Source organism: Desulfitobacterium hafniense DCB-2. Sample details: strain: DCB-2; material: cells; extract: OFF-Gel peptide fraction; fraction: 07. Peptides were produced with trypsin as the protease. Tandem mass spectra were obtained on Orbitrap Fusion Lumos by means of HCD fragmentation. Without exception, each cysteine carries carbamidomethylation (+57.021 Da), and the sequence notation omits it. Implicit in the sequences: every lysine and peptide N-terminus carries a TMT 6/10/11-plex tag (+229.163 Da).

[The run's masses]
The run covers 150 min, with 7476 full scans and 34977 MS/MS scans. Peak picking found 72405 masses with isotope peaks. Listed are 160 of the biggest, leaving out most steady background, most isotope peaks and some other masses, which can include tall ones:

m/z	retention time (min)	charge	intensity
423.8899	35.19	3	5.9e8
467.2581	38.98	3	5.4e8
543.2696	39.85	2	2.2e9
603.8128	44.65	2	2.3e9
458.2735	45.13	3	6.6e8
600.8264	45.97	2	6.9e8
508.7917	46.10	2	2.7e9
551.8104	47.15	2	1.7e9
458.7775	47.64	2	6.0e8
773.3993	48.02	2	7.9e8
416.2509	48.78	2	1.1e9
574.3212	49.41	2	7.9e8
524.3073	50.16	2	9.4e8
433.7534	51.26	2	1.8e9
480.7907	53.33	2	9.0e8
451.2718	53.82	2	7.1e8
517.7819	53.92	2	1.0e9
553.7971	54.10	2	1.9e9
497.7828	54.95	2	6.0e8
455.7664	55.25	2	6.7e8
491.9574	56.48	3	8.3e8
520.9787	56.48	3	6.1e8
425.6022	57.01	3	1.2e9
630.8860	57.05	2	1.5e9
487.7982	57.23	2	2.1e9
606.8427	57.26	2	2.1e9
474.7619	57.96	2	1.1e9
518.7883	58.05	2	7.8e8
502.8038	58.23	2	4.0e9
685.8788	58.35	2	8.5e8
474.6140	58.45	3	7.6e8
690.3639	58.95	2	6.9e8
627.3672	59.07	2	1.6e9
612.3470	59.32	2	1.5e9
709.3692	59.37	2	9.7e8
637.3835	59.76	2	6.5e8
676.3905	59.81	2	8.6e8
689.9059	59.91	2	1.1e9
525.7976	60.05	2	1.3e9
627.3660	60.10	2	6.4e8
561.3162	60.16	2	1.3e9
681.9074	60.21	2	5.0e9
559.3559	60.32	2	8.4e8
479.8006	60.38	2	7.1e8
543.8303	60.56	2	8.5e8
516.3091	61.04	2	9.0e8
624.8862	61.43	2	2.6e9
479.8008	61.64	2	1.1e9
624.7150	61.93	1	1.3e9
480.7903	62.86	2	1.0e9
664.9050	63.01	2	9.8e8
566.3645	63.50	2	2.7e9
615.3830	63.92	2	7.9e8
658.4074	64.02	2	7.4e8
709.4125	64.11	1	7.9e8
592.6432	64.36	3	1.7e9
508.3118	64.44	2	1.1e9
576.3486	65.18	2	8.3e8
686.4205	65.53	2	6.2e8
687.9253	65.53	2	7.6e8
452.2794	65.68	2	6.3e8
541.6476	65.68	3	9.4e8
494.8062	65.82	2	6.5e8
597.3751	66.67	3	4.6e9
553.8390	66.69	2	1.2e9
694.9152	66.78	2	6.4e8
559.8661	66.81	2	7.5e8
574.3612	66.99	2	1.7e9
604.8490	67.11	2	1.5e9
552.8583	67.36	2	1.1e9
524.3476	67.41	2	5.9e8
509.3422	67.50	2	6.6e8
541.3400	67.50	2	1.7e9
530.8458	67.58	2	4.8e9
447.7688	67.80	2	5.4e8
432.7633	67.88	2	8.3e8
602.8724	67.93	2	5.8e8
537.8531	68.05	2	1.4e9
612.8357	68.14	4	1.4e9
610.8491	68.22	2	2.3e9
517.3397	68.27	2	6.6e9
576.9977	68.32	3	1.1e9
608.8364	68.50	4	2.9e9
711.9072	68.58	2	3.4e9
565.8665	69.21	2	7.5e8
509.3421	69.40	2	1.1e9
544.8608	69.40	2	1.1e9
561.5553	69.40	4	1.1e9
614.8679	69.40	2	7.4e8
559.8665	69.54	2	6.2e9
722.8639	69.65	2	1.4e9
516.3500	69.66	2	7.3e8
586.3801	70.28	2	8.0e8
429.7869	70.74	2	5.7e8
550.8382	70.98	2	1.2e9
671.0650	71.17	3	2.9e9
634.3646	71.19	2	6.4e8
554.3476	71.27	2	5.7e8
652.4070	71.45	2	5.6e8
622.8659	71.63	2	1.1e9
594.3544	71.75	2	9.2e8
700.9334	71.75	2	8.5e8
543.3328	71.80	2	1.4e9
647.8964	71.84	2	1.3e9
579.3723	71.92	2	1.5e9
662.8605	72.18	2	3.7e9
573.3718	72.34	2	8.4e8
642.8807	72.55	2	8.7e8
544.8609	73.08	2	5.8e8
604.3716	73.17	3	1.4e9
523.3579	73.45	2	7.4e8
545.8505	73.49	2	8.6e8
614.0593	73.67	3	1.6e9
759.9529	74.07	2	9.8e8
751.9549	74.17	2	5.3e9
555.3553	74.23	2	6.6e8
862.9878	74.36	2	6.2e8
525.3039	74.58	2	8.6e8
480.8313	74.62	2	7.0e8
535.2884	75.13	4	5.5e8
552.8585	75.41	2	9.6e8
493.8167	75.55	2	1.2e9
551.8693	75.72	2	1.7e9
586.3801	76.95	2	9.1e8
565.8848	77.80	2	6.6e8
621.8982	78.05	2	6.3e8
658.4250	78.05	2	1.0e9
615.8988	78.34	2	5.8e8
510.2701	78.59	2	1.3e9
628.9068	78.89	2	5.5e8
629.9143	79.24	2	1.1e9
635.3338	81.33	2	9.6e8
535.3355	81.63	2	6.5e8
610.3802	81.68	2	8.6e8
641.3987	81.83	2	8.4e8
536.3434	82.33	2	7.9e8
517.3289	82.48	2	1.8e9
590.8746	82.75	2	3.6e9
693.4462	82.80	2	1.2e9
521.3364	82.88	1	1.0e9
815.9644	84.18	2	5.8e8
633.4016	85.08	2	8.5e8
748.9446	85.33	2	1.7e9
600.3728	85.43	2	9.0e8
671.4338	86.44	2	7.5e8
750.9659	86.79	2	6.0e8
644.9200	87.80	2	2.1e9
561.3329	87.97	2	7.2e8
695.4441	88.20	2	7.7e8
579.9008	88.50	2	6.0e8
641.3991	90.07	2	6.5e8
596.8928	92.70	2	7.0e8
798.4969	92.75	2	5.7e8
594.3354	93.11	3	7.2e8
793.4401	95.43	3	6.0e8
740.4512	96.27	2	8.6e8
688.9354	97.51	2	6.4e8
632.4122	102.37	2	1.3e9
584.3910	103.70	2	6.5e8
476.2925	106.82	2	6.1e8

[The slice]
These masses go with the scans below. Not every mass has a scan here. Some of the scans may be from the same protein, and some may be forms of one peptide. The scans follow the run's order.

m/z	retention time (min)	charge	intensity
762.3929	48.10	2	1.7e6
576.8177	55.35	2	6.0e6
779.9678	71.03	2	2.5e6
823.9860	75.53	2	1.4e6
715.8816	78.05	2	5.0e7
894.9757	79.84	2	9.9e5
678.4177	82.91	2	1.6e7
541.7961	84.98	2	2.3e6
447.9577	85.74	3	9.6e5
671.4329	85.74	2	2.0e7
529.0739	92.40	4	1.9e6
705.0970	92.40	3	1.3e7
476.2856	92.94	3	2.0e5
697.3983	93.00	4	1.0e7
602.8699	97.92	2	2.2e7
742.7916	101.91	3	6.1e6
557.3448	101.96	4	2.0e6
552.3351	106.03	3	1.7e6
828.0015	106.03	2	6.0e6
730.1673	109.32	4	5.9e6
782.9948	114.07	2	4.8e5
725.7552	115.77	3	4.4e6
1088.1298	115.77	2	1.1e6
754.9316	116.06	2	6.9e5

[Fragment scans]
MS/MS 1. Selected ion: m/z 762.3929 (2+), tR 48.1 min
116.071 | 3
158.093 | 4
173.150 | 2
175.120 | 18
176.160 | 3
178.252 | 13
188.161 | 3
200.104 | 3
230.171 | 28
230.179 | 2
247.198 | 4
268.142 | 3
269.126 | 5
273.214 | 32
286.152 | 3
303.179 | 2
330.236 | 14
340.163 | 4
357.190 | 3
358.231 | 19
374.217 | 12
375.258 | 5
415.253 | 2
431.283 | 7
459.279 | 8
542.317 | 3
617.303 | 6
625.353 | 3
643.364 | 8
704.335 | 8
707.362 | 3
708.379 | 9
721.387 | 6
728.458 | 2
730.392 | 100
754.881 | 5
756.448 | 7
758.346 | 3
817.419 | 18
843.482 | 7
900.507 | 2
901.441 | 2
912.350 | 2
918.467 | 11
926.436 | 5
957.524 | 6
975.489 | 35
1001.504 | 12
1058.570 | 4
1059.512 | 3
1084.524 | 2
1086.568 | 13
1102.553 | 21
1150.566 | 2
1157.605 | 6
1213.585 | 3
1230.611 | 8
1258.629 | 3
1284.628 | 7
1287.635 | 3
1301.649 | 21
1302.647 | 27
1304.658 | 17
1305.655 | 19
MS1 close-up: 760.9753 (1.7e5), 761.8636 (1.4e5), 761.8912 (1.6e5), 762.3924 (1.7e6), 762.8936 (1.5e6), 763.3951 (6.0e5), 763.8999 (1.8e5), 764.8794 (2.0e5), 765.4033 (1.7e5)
Sequence: QTM(ox)TLSGGEAQR (high, 99%)
Peak labels: y1-NH3 at 158.093, y1 at 175.120, cleaved tag at 230.171, y2-NH3 at 286.152, y2 at 303.179, a1 at 330.236, y3-NH3 at 357.190, b1 at 358.231, y3 at 374.217, a2 at 431.283, b2 at 459.279, b3-CH4SO at 542.317, y6 at 617.303, b4-CH4SO at 643.364, y7 at 704.335, b4 at 707.362, precursor-CH4SO 2+ at 730.392, b5-CH4SO at 756.448, y8 at 817.419, b6-CH4SO at 843.482, b7-CH4SO at 900.507, y9-NH3 at 901.441, y9 at 918.467, b8-CH4SO at 957.524, y10-CH4SO at 1001.504, b9-CH4SO at 1086.568, y11-CH4SO at 1102.553, b9 at 1150.566, b10-CH4SO at 1157.605

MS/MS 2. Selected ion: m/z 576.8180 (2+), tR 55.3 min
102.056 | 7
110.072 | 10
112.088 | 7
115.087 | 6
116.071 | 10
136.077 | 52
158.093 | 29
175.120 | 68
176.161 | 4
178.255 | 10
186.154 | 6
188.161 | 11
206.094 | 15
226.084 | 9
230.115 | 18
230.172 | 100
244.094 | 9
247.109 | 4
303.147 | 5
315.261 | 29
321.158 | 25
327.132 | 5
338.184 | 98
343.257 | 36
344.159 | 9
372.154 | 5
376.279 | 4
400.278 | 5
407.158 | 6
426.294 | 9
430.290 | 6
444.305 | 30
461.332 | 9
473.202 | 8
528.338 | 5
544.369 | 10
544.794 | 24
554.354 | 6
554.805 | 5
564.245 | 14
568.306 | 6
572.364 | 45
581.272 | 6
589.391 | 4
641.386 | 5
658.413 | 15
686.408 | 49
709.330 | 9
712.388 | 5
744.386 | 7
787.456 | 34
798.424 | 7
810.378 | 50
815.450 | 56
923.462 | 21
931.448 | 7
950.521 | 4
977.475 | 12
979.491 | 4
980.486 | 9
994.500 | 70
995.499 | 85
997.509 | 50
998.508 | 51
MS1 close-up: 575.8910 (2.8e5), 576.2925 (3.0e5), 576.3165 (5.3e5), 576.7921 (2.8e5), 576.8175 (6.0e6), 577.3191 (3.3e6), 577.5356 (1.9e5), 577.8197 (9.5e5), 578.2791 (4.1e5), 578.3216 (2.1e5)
Sequence: ITQNEYR (high, 99%)
Peak labels: imm(E) at 102.056, imm(R-NH3) at 112.088, imm(Y) at 136.077, y1-NH3 at 158.093, y1 at 175.120, int. NE-H2O at 226.084, int. TQ at 230.115, cleaved tag at 230.172, int. NE at 244.094, a1 at 315.261, y2-NH3 at 321.158, y2 at 338.184, b1 at 343.257, int. TQN at 344.159, int. QNE at 372.154, int. NEY at 407.158, b2-H2O at 426.294, b2 at 444.305, int. TQNE at 473.202, a3 at 544.369, b3-H2O at 554.354, y4-NH3 at 564.245, precursor-NH3 2+ at 568.306, b3 at 572.364, y4 at 581.272, a4 at 658.413, b4 at 686.408, y5 at 709.330, a5 at 787.456, b5-NH3 at 798.424, y6 at 810.378, b5 at 815.450

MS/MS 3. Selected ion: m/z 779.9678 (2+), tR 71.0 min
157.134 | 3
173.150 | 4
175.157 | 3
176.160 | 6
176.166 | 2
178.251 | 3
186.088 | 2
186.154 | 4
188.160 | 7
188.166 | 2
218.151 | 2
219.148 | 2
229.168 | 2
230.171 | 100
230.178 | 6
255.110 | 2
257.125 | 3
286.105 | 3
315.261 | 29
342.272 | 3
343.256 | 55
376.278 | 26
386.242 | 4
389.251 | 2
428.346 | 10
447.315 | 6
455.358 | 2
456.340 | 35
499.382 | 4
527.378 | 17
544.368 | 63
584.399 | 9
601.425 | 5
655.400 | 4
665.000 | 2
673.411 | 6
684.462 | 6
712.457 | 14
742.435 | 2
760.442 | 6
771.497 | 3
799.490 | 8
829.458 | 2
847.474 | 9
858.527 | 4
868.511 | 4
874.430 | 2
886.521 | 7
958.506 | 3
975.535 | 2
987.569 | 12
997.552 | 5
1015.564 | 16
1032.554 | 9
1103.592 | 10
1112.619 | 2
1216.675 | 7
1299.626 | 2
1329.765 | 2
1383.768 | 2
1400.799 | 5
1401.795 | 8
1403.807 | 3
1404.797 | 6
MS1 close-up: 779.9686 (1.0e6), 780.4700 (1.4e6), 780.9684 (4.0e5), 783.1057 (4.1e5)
Sequence: LIAGQSSEPAK (high, 99%)
Peak labels: int. GQ at 186.088, cleaved tag at 230.171, int. AGQ at 257.125, a1 at 315.261, b1 at 343.256, y1 at 376.278, a2 at 428.346, y2 at 447.315, b2 at 456.340, a3 at 499.382, b3 at 527.378, y3 at 544.368, b4 at 584.399, y4-H2O at 655.400, y4 at 673.411, a5 at 684.462, b5 at 712.457, y5-H2O at 742.435, y5 at 760.442, a6 at 771.497, b6 at 799.490, y6-H2O at 829.458, y6 at 847.474, a7 at 858.527, b7-H2O at 868.511, b7 at 886.521, y7-NH3 at 958.506, y7 at 975.535, a8 at 987.569, b8-H2O at 997.552, b8 at 1015.564, y8 at 1032.554, y9 at 1103.592, b9 at 1112.619, y10 at 1216.675

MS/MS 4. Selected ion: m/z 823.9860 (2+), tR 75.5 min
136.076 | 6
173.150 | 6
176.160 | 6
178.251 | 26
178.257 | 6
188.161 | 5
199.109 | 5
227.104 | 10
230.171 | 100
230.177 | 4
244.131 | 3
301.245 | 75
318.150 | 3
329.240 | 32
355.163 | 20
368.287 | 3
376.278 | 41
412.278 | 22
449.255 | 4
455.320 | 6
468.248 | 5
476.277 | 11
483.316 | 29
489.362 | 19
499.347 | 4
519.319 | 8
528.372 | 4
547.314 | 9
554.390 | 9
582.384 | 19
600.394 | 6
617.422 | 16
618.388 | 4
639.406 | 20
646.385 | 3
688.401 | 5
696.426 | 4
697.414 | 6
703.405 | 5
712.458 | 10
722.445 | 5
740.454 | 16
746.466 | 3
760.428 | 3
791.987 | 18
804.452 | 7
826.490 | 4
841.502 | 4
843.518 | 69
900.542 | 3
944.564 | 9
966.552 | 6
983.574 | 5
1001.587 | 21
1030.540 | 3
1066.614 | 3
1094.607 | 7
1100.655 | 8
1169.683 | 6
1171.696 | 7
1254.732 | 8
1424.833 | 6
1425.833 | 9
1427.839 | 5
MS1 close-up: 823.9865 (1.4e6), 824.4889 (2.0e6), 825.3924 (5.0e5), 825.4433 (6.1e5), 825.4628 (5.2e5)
Sequence: VM(ox)AVGTPEQIK (high, 99%)
Peak labels: int. TP at 199.109, int. PE at 227.104, cleaved tag at 230.171, a1 at 301.245, int. M(ox)AV at 318.150, b1 at 329.240, int. PEQ at 355.163, y1 at 376.278, b2-CH4SO at 412.278, int. PEQI at 468.248, b2 at 476.277, b3-CH4SO at 483.316, y2 at 489.362, a3 at 519.319, b3 at 547.314, b4-CH4SO at 582.384, y3-NH3 at 600.394, y3 at 617.422, a4 at 618.388, b5-CH4SO at 639.406, b4 at 646.385, b5 at 703.405, b6-CH4SO at 740.454, y4 at 746.466, precursor-CH4SO 2+ at 791.987, b6 at 804.452, y5-NH3 at 826.490, y5 at 843.518, y6 at 944.564, b8-CH4SO at 966.552, y7-H2O at 983.574, y7 at 1001.587, b9-CH4SO at 1094.607, y8 at 1100.655, y9 at 1171.696, y10-CH4SO at 1254.732

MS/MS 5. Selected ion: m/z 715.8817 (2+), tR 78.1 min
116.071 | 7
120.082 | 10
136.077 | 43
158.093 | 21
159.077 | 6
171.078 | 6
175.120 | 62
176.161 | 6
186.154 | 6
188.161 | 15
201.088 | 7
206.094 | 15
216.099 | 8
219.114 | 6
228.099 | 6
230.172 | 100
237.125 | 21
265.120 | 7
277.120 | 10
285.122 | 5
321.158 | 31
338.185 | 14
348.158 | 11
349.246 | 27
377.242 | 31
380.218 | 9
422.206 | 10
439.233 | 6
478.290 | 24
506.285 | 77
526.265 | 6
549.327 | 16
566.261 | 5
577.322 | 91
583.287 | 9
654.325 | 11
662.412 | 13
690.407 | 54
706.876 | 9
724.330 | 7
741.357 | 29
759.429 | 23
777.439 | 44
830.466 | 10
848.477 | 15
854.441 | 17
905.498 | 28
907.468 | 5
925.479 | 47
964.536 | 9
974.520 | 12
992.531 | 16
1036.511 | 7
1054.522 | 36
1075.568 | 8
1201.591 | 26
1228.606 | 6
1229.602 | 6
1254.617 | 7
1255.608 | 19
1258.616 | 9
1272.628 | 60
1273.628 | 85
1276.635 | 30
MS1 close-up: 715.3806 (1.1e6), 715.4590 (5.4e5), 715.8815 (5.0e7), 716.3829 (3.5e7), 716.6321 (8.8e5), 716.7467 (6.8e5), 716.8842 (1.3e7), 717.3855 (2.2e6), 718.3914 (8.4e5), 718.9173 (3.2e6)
Sequence: FEAISAGSTYR (high, 99%)
Peak labels: imm(F) at 120.082, imm(Y) at 136.077, y1-NH3 at 158.093, int. SA at 159.077, y1 at 175.120, int. EA at 201.088, int. SAG at 216.099, cleaved tag at 230.172, int. TY-CO at 237.125, int. TY at 265.120, y2-NH3 at 321.158, y2 at 338.185, a1 at 349.246, b1 at 377.242, y3-NH3 at 422.206, y3 at 439.233, a2 at 478.290, b2 at 506.285, y4 at 526.265, a3 at 549.327, y5-NH3 at 566.261, b3 at 577.322, y5 at 583.287, y6 at 654.325, a4 at 662.412, b4 at 690.407, precursor-H2O 2+ at 706.876, y7-NH3 at 724.330, y7 at 741.357, b5-H2O at 759.429, b5 at 777.439, b6-H2O at 830.466, b6 at 848.477, y8 at 854.441, b7 at 905.498, y9-H2O at 907.468, y9 at 925.479, a8 at 964.536, b8-H2O at 974.520, b8 at 992.531, y10-H2O at 1036.511, y10 at 1054.522, b9-H2O at 1075.568

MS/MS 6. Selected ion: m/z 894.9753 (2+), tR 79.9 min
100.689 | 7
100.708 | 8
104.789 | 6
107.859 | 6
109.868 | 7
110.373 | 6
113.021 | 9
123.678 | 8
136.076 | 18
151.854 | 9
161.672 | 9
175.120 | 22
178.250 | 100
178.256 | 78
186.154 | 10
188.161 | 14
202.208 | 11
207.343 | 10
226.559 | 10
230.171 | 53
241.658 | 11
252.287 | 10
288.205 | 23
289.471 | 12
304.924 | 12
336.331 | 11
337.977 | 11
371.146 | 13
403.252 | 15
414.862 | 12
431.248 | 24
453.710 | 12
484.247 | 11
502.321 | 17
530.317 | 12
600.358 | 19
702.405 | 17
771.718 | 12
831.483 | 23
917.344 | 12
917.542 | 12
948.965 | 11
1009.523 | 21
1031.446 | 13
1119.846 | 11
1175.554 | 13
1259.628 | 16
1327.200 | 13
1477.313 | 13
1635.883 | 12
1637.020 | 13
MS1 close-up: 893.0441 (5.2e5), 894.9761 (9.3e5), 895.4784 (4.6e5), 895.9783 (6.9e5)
Sequence: SNVATYSGVYTEIR (fairly high, 85%); or another sequence or form (very low, 15%)
Peak labels: imm(Y) at 136.076, y1 at 175.120, cleaved tag at 230.171, y2 at 288.205, a2 at 403.252, b2 at 431.248, a3 at 502.321, b3 at 530.317, b5 at 702.405, b8 at 1009.523, y11 at 1259.628

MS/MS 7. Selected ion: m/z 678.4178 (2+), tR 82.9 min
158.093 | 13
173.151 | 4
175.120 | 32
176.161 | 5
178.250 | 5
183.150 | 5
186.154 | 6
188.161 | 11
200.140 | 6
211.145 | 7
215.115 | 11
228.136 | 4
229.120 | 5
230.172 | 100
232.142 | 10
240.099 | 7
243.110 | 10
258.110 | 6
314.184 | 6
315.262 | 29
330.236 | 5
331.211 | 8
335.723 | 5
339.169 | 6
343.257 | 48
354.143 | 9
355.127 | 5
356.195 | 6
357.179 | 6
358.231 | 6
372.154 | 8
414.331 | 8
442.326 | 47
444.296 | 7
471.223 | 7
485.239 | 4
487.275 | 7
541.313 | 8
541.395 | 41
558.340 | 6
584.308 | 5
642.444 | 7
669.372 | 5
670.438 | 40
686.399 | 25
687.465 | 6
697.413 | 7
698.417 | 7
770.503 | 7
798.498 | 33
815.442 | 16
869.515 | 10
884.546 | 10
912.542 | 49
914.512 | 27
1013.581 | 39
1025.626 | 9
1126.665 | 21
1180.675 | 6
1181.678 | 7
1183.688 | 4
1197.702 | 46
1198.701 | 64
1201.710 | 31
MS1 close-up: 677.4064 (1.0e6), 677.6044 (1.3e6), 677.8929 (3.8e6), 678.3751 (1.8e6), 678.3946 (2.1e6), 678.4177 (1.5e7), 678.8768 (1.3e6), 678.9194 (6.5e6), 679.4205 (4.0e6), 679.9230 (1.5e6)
Sequence: LVVEQNIVGR (high, 99%)
Peak labels: y1-NH3 at 158.093, y1 at 175.120, int. NI-CO at 200.140, y2-NH3 at 215.115, int. NI at 228.136, int. VE at 229.120, cleaved tag at 230.172, y2 at 232.142, int. EQ-H2O at 240.099, int. QN at 243.110, int. EQ at 258.110, y3-NH3 at 314.184, a1 at 315.262, y3 at 331.211, int. VEQ-H2O at 339.169, b1 at 343.257, int. EQN-H2O at 354.143, int. QNI at 356.195, int. VEQ at 357.179, int. EQN at 372.154, a2 at 414.331, b2 at 442.326, y4 at 444.296, int. VEQN at 471.223, int. EQNI at 485.239, y5-NH3 at 541.313, b3 at 541.395, y5 at 558.340, a4 at 642.444, y6-NH3 at 669.372, b4 at 670.438, y6 at 686.399, a5 at 770.503, b5 at 798.498, y7 at 815.442, a6 at 884.546, b6 at 912.542, y8 at 914.512, y9 at 1013.581, b7 at 1025.626

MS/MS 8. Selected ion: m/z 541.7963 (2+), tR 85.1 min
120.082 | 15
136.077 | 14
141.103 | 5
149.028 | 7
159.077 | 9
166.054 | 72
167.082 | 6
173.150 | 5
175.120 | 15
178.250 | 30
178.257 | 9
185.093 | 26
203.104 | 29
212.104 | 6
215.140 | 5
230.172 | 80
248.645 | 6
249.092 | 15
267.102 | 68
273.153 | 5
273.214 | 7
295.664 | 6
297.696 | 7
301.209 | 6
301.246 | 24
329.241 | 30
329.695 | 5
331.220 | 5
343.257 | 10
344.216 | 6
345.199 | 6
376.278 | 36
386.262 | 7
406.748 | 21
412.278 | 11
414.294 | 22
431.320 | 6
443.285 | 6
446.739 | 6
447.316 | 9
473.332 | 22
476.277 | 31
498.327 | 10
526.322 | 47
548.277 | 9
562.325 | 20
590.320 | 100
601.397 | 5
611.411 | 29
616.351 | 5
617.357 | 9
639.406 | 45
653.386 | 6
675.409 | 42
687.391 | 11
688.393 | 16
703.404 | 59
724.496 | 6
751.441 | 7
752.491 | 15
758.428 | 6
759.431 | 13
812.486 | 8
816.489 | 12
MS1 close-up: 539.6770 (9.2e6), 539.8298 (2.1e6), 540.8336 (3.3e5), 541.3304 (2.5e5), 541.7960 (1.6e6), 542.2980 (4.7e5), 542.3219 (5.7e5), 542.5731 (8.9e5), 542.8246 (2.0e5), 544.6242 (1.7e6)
Sequence: VM(ox)NLITM(ox) (high, 99%)
Peak labels: y1 at 166.054, y2-CH4SO at 203.104, cleaved tag at 230.172, y2-H2O at 249.092, y2 at 267.102, a1 at 301.246, b1 at 329.241, b2-CH4SO at 412.278, b2 at 476.277, b3-CH4SO at 526.322, a3 at 562.325, b3 at 590.320, b4-CH4SO at 639.406, a4 at 675.409, b4 at 703.404, b5-CH4SO at 752.491, b5 at 816.489

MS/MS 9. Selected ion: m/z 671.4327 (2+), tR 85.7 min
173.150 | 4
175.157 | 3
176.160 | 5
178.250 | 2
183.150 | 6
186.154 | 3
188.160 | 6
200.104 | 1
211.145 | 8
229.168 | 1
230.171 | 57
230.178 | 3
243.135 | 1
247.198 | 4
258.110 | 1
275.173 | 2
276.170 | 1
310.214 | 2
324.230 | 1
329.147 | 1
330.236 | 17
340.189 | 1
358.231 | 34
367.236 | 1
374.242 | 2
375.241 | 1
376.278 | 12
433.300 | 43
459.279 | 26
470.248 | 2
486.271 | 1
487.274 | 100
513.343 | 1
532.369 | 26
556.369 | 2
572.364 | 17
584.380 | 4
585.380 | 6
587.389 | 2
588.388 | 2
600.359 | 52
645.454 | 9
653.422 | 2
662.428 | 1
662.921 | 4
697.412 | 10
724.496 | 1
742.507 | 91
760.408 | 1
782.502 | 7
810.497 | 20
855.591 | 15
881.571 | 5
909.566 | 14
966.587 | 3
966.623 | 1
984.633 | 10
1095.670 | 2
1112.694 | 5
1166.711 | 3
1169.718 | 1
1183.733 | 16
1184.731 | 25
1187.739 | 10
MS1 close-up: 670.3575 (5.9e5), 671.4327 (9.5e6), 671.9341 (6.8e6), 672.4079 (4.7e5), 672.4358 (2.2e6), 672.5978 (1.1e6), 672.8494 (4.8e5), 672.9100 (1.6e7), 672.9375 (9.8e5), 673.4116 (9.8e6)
Sequence: QELPLVGK (high, 99%)
Peak labels: int. LP-CO at 183.150, int. LP at 211.145, cleaved tag at 230.171, int. EL at 243.135, int. PLV at 310.214, int. LPL at 324.230, a1 at 330.236, int. ELP at 340.189, b1 at 358.231, int. PLVG at 367.236, y1 at 376.278, y2 at 433.300, a2 at 459.279, b2-NH3 at 470.248, b2 at 487.274, y3 at 532.369, a3 at 572.364, b3 at 600.359, y4 at 645.454, precursor-H2O 2+ at 662.428, precursor-NH3 2+ at 662.921, b4 at 697.412, y5 at 742.507, a5 at 782.502, b5 at 810.497, y6 at 855.591, a6 at 881.571, b6 at 909.566, b7 at 966.587, y7-H2O at 966.623, y7 at 984.633

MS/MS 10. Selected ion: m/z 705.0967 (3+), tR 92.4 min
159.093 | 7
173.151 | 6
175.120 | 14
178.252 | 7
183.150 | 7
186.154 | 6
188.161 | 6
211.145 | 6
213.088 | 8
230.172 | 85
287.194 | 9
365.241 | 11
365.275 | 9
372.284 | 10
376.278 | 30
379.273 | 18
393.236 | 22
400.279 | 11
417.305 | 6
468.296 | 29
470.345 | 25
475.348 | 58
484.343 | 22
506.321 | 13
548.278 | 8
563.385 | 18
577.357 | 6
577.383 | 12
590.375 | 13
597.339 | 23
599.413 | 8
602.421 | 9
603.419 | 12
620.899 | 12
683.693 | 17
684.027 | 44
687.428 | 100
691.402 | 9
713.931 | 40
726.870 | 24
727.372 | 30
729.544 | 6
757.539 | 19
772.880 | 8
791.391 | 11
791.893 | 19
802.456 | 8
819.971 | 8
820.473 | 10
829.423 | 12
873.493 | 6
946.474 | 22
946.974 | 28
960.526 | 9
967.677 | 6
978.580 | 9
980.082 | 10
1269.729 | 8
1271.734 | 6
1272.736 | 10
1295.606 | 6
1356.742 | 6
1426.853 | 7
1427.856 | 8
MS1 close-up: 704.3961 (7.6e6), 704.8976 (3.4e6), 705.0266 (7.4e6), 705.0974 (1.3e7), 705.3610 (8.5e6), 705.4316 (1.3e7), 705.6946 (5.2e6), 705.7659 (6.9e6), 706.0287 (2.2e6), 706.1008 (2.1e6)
Sequence: GLKPLWSADPDVK (high, 99%)
Peak labels: imm(W) at 159.093, cleaved tag at 230.172, b1 at 287.194, a2 at 372.284, y1 at 376.278, b3 2+ at 379.273, b2 at 400.279, y2 at 475.348, b5 2+ at 484.343, b6 2+ at 577.383, y3 at 590.375, b7 2+ at 620.899, y4 at 687.428, b9 2+ at 713.931, a3 at 729.544, b3 at 757.539, y5 at 802.456, b11 2+ at 819.971, b11 2+ iso1 at 820.473, y6 at 873.493, y7 at 960.526, b5 at 967.677, y10 at 1356.742, b9 at 1426.853, b9 iso1 at 1427.856

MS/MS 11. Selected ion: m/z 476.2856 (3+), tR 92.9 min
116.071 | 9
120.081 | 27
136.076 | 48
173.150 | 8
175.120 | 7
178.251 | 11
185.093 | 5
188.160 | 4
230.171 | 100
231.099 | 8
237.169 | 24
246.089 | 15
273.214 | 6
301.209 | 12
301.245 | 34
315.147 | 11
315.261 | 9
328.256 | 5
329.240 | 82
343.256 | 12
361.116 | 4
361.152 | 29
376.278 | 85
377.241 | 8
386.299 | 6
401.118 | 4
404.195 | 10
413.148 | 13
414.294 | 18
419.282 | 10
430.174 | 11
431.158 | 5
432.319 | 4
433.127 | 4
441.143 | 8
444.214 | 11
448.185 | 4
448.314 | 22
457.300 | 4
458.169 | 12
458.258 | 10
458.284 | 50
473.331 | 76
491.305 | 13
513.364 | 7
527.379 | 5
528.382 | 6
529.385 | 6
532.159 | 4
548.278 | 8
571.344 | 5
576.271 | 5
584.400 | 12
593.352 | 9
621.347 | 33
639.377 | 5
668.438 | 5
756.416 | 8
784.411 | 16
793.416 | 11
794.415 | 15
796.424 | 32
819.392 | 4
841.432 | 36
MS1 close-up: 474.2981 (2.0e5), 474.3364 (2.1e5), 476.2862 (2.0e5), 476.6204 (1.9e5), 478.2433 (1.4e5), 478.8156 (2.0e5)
Sequence: LDYYGLPK (high, 99%)
Peak labels: imm(Y) at 136.076, cleaved tag at 230.171, y2 2+ at 237.169, a1 at 315.261, b1 at 343.256, y1 at 376.278, b2 at 458.284, y2 at 473.331, a3 at 593.352, b3 at 621.347, a4 at 756.416, b4 at 784.411, b5 at 841.432

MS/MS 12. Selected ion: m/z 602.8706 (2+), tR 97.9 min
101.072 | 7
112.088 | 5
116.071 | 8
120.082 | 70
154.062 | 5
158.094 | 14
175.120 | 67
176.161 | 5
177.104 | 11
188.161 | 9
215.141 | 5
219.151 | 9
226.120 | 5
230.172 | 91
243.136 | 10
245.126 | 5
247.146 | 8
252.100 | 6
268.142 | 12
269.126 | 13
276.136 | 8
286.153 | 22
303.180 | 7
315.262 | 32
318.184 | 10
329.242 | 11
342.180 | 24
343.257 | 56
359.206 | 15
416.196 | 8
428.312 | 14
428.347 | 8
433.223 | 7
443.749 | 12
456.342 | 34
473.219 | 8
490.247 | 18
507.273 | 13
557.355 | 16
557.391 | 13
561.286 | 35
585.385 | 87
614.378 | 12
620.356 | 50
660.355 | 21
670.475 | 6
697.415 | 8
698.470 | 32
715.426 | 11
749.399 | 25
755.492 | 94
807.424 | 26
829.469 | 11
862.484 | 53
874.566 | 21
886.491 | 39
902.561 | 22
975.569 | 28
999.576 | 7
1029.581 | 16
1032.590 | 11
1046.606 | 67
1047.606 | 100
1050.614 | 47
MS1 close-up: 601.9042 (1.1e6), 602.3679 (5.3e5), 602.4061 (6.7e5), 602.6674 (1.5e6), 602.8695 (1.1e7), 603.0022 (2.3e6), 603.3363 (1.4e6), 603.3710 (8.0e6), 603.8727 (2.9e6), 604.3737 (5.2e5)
Sequence: LIELGFQR (high, 99%)
Peak labels: imm(Q) at 101.072, imm(R-NH3) at 112.088, imm(F) at 120.082, y1-NH3 at 158.094, y1 at 175.120, int. IE-CO at 215.141, cleaved tag at 230.172, int. IE at 243.136, int. FQ at 276.136, y2-NH3 at 286.153, y2 at 303.180, a1 at 315.262, int. LGF at 318.184, b1 at 343.257, a2 at 428.347, y3-NH3 at 433.223, b2 at 456.342, y4-NH3 at 490.247, y4 at 507.273, a3 at 557.391, b3 at 585.385, y5 at 620.356, a4 at 670.475, b4 at 698.470, y6 at 749.399, b5 at 755.492, y7 at 862.484, a6 at 874.566, b6 at 902.561

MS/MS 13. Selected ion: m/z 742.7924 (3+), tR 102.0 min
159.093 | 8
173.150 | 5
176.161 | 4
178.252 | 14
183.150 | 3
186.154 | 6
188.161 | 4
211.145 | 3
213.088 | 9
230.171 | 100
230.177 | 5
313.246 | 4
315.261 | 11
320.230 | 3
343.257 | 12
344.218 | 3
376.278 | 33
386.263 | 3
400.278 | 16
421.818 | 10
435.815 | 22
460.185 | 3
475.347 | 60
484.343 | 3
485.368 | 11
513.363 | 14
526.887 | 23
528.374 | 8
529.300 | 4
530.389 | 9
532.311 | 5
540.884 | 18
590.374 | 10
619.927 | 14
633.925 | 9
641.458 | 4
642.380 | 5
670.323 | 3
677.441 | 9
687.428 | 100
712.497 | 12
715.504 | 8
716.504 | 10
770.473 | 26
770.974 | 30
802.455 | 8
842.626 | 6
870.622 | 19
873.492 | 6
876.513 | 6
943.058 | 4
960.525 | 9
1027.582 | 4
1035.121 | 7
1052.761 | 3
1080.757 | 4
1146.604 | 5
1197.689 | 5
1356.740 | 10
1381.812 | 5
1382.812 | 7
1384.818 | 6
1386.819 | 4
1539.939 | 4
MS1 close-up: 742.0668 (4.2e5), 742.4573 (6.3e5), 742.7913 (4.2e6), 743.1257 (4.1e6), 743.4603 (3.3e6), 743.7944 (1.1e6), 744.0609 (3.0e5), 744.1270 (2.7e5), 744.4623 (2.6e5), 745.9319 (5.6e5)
Against scan 10, this peptide measures about 113.09 Da heavier. The peaks in common include that scan's y1, y2, y3, y4, y5, y6, y7 and y10. Shifted by that mass, divided by the ion's charge: that scan's b1 to 400.278 (b2 here), b2 to 513.363 (b3 here), b3 to 870.622 (b4 here), b3 2+ to 435.815 (b4 2+ here), b5 to 1080.757 (b6 here).
Sequence: LGLKPLWSADPDVK (high, 99%)
Peak labels: imm(W) at 159.093, int. PL-CO at 183.150, int. PL at 211.145, int. DP at 213.088, cleaved tag at 230.171, a1 at 315.261, b1 at 343.257, y4 2+ at 344.218, y1 at 376.278, b2 at 400.278, b4 2+ at 435.815, int. WSAD at 460.185, y2 at 475.347, b5 2+ at 484.343, a3 at 485.368, b3 at 513.363, int. GLK at 528.374, b6 2+ at 540.884, y3 at 590.374, b7 2+ at 633.925, int. PLWSAD at 670.323, b8 2+ at 677.441, y4 at 687.428, b10 2+ at 770.473, b10 2+ iso1 at 770.974, y5 at 802.455, a4 at 842.626, b4 at 870.622, y6 at 873.492, b12 2+ at 876.513, y7 at 960.525, a6 at 1052.761, b6 at 1080.757, y8 at 1146.604, y10 at 1356.740, b10 at 1539.939

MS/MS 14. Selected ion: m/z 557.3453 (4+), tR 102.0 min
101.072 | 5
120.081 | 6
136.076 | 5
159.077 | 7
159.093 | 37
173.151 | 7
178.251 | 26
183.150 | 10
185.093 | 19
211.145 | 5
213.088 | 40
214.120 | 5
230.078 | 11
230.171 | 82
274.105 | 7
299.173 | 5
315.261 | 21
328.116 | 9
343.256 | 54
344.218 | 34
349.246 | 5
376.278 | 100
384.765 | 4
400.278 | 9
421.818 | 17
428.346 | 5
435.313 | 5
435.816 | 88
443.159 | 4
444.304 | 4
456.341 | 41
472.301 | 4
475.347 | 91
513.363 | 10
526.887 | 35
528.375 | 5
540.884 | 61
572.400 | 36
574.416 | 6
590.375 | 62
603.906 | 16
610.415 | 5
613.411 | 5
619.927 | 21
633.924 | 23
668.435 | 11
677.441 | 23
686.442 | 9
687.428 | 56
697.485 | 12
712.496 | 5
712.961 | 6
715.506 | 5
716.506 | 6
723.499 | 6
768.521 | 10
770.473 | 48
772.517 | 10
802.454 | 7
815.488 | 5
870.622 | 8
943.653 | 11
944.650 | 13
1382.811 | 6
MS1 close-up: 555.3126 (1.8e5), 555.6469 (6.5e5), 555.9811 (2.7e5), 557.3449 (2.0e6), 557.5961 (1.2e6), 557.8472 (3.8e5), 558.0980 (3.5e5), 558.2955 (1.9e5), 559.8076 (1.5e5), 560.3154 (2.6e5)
Same neutral mass as scan 13, in a different charge state and at about the same time. Recurring here: that scan's b8 2+, b10 2+, y1, y2, y3, y4, y4 2+ and y5.
Sequence: LGLKPLWSADPDVK (high, 99%)
Peak labels: int. SA at 159.077, imm(W) at 159.093, int. PL-CO at 183.150, int. DP-CO at 185.093, int. PL at 211.145, int. DP at 213.088, cleaved tag at 230.171, int. SAD at 274.105, a1 at 315.261, int. DPD at 328.116, b1 at 343.256, y4 2+ at 344.218, y1 at 376.278, b2 at 400.278, b4 2+ at 435.816, y2 at 475.347, b3 at 513.363, int. GLK at 528.375, b6 2+ at 540.884, y3 at 590.375, b7 2+ at 633.924, b8-H2O 2+ at 668.435, b8 2+ at 677.441, y4 at 687.428, b9 2+ at 712.961, b10 2+ at 770.473, y5 at 802.454, b4 at 870.622

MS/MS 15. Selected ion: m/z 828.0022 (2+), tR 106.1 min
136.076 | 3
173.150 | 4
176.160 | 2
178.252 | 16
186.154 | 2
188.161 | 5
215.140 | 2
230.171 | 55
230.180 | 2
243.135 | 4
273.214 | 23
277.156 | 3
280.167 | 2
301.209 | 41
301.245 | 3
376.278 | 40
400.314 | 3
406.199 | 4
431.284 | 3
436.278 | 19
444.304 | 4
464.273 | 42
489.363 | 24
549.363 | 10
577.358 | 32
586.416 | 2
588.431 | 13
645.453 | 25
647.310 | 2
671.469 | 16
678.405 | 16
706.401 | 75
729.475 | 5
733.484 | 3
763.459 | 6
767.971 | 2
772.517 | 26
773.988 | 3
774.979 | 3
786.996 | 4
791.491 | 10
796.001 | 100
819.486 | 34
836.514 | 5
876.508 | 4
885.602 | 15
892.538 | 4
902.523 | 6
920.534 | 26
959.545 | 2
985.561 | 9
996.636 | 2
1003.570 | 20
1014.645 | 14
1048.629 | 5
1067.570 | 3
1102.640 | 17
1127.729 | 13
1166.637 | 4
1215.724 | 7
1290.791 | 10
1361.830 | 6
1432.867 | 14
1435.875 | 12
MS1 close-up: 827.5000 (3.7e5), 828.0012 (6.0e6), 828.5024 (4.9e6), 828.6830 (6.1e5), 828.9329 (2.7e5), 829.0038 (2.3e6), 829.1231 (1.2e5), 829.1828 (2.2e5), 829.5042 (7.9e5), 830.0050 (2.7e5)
Sequence: AYLEITM(ox)VIK (high, 99%)
Peak labels: imm(Y) at 136.076, int. IT at 215.140, cleaved tag at 230.171, int. LE at 243.135, a1 at 273.214, int. YL at 277.156, b1 at 301.209, y1 at 376.278, int. YLE at 406.199, a2 at 436.278, b2 at 464.273, y2 at 489.363, a3 at 549.363, b3 at 577.358, y3 at 588.431, y4-CH4SO at 671.469, a4 at 678.405, b4 at 706.401, y5-CH4SO at 772.517, a5 at 791.491, precursor-CH4SO 2+ at 796.001, b5 at 819.486, y5 at 836.514, y6-CH4SO at 885.602, a6 at 892.538, b6-H2O at 902.523, b6 at 920.534, b7-CH4SO at 1003.570, y7-CH4SO at 1014.645, b7 at 1067.570, b8-CH4SO at 1102.640, y8-CH4SO at 1127.729, b8 at 1166.637, b9-CH4SO at 1215.724, y9-CH4SO at 1290.791

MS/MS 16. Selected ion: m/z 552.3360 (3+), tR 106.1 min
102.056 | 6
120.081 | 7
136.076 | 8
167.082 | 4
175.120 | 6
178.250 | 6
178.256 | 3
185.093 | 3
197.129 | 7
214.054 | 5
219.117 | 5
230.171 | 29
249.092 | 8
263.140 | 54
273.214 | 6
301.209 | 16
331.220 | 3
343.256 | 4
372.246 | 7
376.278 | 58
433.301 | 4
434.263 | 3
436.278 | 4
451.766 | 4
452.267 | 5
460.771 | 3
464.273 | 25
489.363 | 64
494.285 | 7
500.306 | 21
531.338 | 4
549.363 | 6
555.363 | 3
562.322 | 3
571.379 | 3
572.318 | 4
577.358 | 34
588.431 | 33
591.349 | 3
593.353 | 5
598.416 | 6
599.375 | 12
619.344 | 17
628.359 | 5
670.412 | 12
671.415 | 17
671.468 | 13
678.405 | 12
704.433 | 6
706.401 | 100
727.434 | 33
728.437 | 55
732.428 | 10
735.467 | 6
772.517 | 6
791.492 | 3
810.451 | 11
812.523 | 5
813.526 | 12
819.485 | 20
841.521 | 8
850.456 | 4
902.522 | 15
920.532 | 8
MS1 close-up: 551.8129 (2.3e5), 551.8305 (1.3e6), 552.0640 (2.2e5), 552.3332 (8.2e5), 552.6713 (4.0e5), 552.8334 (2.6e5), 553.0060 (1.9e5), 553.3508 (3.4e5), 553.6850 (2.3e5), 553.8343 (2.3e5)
The same neutral mass as scan 15, in a different charge state and at about the same time. Recurring here: scan 15's b2, b3, b4, b5, b6, y1, y2 and y3.
Sequence: AYLEITM(ox)VIK (high, 99%)
Peak labels: imm(E) at 102.056, imm(Y) at 136.076, cleaved tag at 230.171, int. TM(ox) at 249.092, a1 at 273.214, b1 at 301.209, y1 at 376.278, a2 at 436.278, y9 3+ at 452.267, b2 at 464.273, y2 at 489.363, a3 at 549.363, b3 at 577.358, y3 at 588.431, y4-CH4SO at 671.468, a4 at 678.405, b4 at 706.401, y4 at 735.467, y5-CH4SO at 772.517, a5 at 791.492, b5 at 819.485, b6-H2O at 902.522, b6 at 920.532

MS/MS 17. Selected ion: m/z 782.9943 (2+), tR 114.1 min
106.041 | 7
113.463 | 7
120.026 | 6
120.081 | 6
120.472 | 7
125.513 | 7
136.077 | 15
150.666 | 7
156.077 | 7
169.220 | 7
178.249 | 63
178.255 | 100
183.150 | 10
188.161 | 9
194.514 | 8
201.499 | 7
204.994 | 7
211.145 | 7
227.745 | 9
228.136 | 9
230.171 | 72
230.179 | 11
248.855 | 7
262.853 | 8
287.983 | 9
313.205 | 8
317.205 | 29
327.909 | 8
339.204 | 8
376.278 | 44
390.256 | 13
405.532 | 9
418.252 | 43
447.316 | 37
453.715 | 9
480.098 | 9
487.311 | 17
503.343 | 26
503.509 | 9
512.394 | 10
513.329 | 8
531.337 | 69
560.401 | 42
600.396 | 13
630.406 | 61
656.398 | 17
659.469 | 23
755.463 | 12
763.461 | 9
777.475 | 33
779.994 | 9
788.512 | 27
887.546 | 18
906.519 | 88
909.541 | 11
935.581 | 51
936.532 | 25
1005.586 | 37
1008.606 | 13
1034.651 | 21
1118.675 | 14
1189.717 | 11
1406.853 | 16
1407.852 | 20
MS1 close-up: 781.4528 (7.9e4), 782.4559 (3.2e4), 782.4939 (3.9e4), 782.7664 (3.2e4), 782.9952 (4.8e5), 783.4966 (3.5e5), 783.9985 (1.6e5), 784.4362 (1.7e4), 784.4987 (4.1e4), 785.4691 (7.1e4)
Sequence: STLVFEVLAK (high, 99%)
Peak labels: imm(F) at 120.081, cleaved tag at 230.171, b1 at 317.205, y1 at 376.278, a2 at 390.256, b2 at 418.252, y2 at 447.316, a3 at 503.343, b3-H2O at 513.329, b3 at 531.337, y3 at 560.401, b4 at 630.406, y4 at 659.469, b5 at 777.475, y5 at 788.512, b6 at 906.519, y6 at 935.581, b7 at 1005.586, y7 at 1034.651, b8 at 1118.675, b9 at 1189.717

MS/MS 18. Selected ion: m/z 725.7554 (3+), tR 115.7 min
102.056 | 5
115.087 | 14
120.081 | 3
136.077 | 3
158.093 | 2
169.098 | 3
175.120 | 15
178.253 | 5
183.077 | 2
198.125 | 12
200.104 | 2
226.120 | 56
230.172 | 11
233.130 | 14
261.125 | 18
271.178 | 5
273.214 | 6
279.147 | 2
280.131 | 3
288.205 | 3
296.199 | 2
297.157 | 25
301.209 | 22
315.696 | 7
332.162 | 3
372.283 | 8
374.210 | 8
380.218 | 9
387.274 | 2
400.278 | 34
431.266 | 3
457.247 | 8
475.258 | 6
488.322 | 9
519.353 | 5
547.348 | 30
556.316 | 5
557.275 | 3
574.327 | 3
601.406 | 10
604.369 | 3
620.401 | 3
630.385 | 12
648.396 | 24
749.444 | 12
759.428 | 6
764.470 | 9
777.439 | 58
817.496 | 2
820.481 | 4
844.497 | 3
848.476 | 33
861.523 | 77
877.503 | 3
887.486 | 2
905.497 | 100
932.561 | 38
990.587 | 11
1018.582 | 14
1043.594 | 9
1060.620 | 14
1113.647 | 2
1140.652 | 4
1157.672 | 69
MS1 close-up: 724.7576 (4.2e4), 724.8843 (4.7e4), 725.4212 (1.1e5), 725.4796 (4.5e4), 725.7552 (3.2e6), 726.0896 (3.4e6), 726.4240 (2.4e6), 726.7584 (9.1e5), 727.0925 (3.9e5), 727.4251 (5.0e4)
Sequence: AVFTEAGLPQAPYITVLR (high, 99%)
Peak labels: imm(E) at 102.056, imm(F) at 120.081, imm(Y) at 136.077, y1-NH3 at 158.093, int. AP at 169.098, y1 at 175.120, int. PQ-CO at 198.125, int. QA at 200.104, int. PQ at 226.120, cleaved tag at 230.172, int. PY-CO at 233.130, int. PY at 261.125, y2-NH3 at 271.178, a1 at 273.214, y2 at 288.205, int. PQA at 297.157, b1 at 301.209, int. APY at 332.162, a2 at 372.283, int. PYI at 374.210, y3 at 387.274, b2 at 400.278, y7 2+ at 431.266, int. PYIT at 475.258, y4 at 488.322, a3 at 519.353, b3 at 547.348, int. PQAPY at 557.275, int. PYITV at 574.327, y5 at 601.406, a4 at 620.401, b4-H2O at 630.385, b4 at 648.396, a5 at 749.444, b5-H2O at 759.428, y6 at 764.470, b5 at 777.439, a6 at 820.481, y7-NH3 at 844.497, b6 at 848.476, y7 at 861.523, a7 at 877.503, b7-H2O at 887.486, b7 at 905.497, y8 at 932.561, a8 at 990.587, b8 at 1018.582, y9-NH3 at 1043.594, y9 at 1060.620, y10-NH3 at 1140.652, y10 at 1157.672

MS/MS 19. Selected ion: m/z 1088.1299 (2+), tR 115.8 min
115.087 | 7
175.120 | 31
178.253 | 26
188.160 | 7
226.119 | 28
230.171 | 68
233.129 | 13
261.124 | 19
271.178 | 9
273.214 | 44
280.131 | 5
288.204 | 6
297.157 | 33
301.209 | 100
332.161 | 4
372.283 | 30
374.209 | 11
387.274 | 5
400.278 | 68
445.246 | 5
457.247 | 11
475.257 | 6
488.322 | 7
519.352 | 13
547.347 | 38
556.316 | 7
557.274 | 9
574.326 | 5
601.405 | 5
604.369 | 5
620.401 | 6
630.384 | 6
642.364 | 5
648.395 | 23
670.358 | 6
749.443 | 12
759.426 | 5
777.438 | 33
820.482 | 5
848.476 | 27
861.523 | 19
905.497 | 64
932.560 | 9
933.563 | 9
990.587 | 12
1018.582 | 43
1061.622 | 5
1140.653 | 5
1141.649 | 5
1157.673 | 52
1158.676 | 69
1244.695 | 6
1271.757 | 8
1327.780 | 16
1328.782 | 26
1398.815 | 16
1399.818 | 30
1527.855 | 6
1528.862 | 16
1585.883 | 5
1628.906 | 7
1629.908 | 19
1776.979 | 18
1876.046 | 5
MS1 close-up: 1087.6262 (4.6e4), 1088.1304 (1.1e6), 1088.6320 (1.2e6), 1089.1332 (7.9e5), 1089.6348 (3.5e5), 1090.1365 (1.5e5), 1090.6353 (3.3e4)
The same neutral mass as scan 18, at another charge and at about the same time. The peaks in common include that scan's y1, y2, y3, y4, y5, y7, y8 and y10.
Sequence: AVFTEAGLPQAPYITVLR (high, 99%)
Peak labels: y1 at 175.120, int. PQ at 226.119, cleaved tag at 230.171, int. PY-CO at 233.129, int. PY at 261.124, y2-NH3 at 271.178, a1 at 273.214, y2 at 288.204, int. PQA at 297.157, b1 at 301.209, int. APY at 332.161, a2 at 372.283, int. PYI at 374.209, y3 at 387.274, b2 at 400.278, int. APYI at 445.246, int. PYIT at 475.257, y4 at 488.322, a3 at 519.352, b3 at 547.347, int. PQAPY at 557.274, int. PYITV at 574.326, y5 at 601.405, a4 at 620.401, b4-H2O at 630.384, b4 at 648.395, int. PQAPYI at 670.358, a5 at 749.443, b5-H2O at 759.426, b5 at 777.438, a6 at 820.482, b6 at 848.476, y7 at 861.523, b7 at 905.497, y8 at 932.560, y8 iso1 at 933.563, a8 at 990.587, b8 at 1018.582, y10-NH3 at 1140.653, y10-NH3 iso1 at 1141.649, y10 at 1157.673, y10 iso1 at 1158.676, y12 at 1327.780, y12 iso1 at 1328.782, y13 at 1398.815, y14 at 1527.855, y15 at 1628.906

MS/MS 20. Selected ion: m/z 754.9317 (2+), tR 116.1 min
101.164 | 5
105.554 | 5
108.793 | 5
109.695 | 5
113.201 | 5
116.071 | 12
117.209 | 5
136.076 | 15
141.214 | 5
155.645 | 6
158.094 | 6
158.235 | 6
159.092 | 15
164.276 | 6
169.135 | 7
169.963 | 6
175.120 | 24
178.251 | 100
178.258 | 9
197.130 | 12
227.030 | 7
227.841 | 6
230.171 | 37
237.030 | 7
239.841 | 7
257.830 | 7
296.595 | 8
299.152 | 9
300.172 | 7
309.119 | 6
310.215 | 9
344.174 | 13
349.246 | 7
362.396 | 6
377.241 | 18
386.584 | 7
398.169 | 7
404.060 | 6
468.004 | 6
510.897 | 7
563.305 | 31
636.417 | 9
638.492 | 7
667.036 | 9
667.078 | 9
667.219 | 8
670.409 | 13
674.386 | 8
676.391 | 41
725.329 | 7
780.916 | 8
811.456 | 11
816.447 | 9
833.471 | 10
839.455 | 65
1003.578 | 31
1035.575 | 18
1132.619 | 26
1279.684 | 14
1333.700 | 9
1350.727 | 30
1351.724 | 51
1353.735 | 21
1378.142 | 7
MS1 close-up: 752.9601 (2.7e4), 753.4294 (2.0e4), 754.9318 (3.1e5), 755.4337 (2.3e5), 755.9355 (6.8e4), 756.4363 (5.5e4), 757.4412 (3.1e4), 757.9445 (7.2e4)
Sequence: FEGIYPVLWR (high, 99%)
Peak labels: imm(Y) at 136.076, y1-NH3 at 158.094, imm(W) at 159.092, y1 at 175.120, cleaved tag at 230.171, int. PVL at 310.215, y2-NH3 at 344.174, a1 at 349.246, b1 at 377.241, b3 at 563.305, y5 at 670.409, b4 at 676.391, a5 at 811.456, y6-NH3 at 816.447, y6 at 833.471, b5 at 839.455, y8 at 1003.578, b7 at 1035.575, y9 at 1132.619

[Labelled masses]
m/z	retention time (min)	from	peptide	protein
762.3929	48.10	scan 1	QTM(ox)TLSGGEAQR	UvrABC system protein A (B8FST5)
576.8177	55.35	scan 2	ITQNEYR	UvrABC system protein A (B8FST5)
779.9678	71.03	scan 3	LIAGQSSEPAK	Cobyrinic acid ac-diamide synthase (B8FRA9)
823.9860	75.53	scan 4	VM(ox)AVGTPEQIK	UvrABC system protein A (B8FST5)
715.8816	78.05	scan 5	FEAISAGSTYR	Cobyrinic acid ac-diamide synthase (B8FRA9)
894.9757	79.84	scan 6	SNVATYSGVYTEIR	UvrABC system protein A (B8FST5)
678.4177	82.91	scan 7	LVVEQNIVGR	ddl
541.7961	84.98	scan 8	VM(ox)NLITM(ox)	Cobyrinic acid ac-diamide synthase (B8FRA9)
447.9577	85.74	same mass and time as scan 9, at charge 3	QELPLVGK	Cobyrinic acid ac-diamide synthase (B8FRA9)
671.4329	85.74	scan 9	QELPLVGK	Cobyrinic acid ac-diamide synthase (B8FRA9)
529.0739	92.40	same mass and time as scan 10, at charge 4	GLKPLWSADPDVK	DUF1330 domain-containing protein (B8FUT8)
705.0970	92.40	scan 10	GLKPLWSADPDVK	DUF1330 domain-containing protein (B8FUT8)
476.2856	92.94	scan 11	LDYYGLPK	Cobyrinic acid ac-diamide synthase (B8FRA9)
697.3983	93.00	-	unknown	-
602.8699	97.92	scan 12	LIELGFQR	ddl
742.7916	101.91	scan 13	LGLKPLWSADPDVK	DUF1330 domain-containing protein (B8FUT8)
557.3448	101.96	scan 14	LGLKPLWSADPDVK	DUF1330 domain-containing protein (B8FUT8)
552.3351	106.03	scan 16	AYLEITM(ox)VIK	DUF1330 domain-containing protein (B8FUT8)
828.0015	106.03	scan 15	AYLEITM(ox)VIK	DUF1330 domain-containing protein (B8FUT8)
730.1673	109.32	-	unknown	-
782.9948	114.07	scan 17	STLVFEVLAK	UvrABC system protein A (B8FST5)
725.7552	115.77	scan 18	AVFTEAGLPQAPYITVLR	ddl
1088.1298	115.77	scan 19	AVFTEAGLPQAPYITVLR	ddl
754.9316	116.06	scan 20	FEGIYPVLWR	UvrABC system protein A (B8FST5)

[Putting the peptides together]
- Scans 1, 2, 4, 6, 17 and 20: 6 peptides of UvrABC system protein A (Dhaf_2265, B8FST5). These scans cover residues 79-85, 266-275, 375-386, 536-545, 583-596 and 799-809 of its 820 residues.
- Scans 3, 5, 8, 9 and 11: 5 peptides of Cobyrinic acid ac-diamide synthase (Dhaf_1984, B8FRA9). These scans cover residues 43-61, 81-91, 239-246 and 281-287 of its 287 residues.
- Scans 7, 12, 18 and 19: 3 peptides of D-alanine--D-alanine ligase (ddl, B8FWD5). These scans cover residues 141-158, 216-225 and 343-350 of its 361 residues.
- Scans 10, 13, 14, 15 and 16: 3 peptides of DUF1330 domain-containing protein (Dhaf_0517, B8FUT8). These scans cover residues 5-14 and 78-91 of its 96 residues.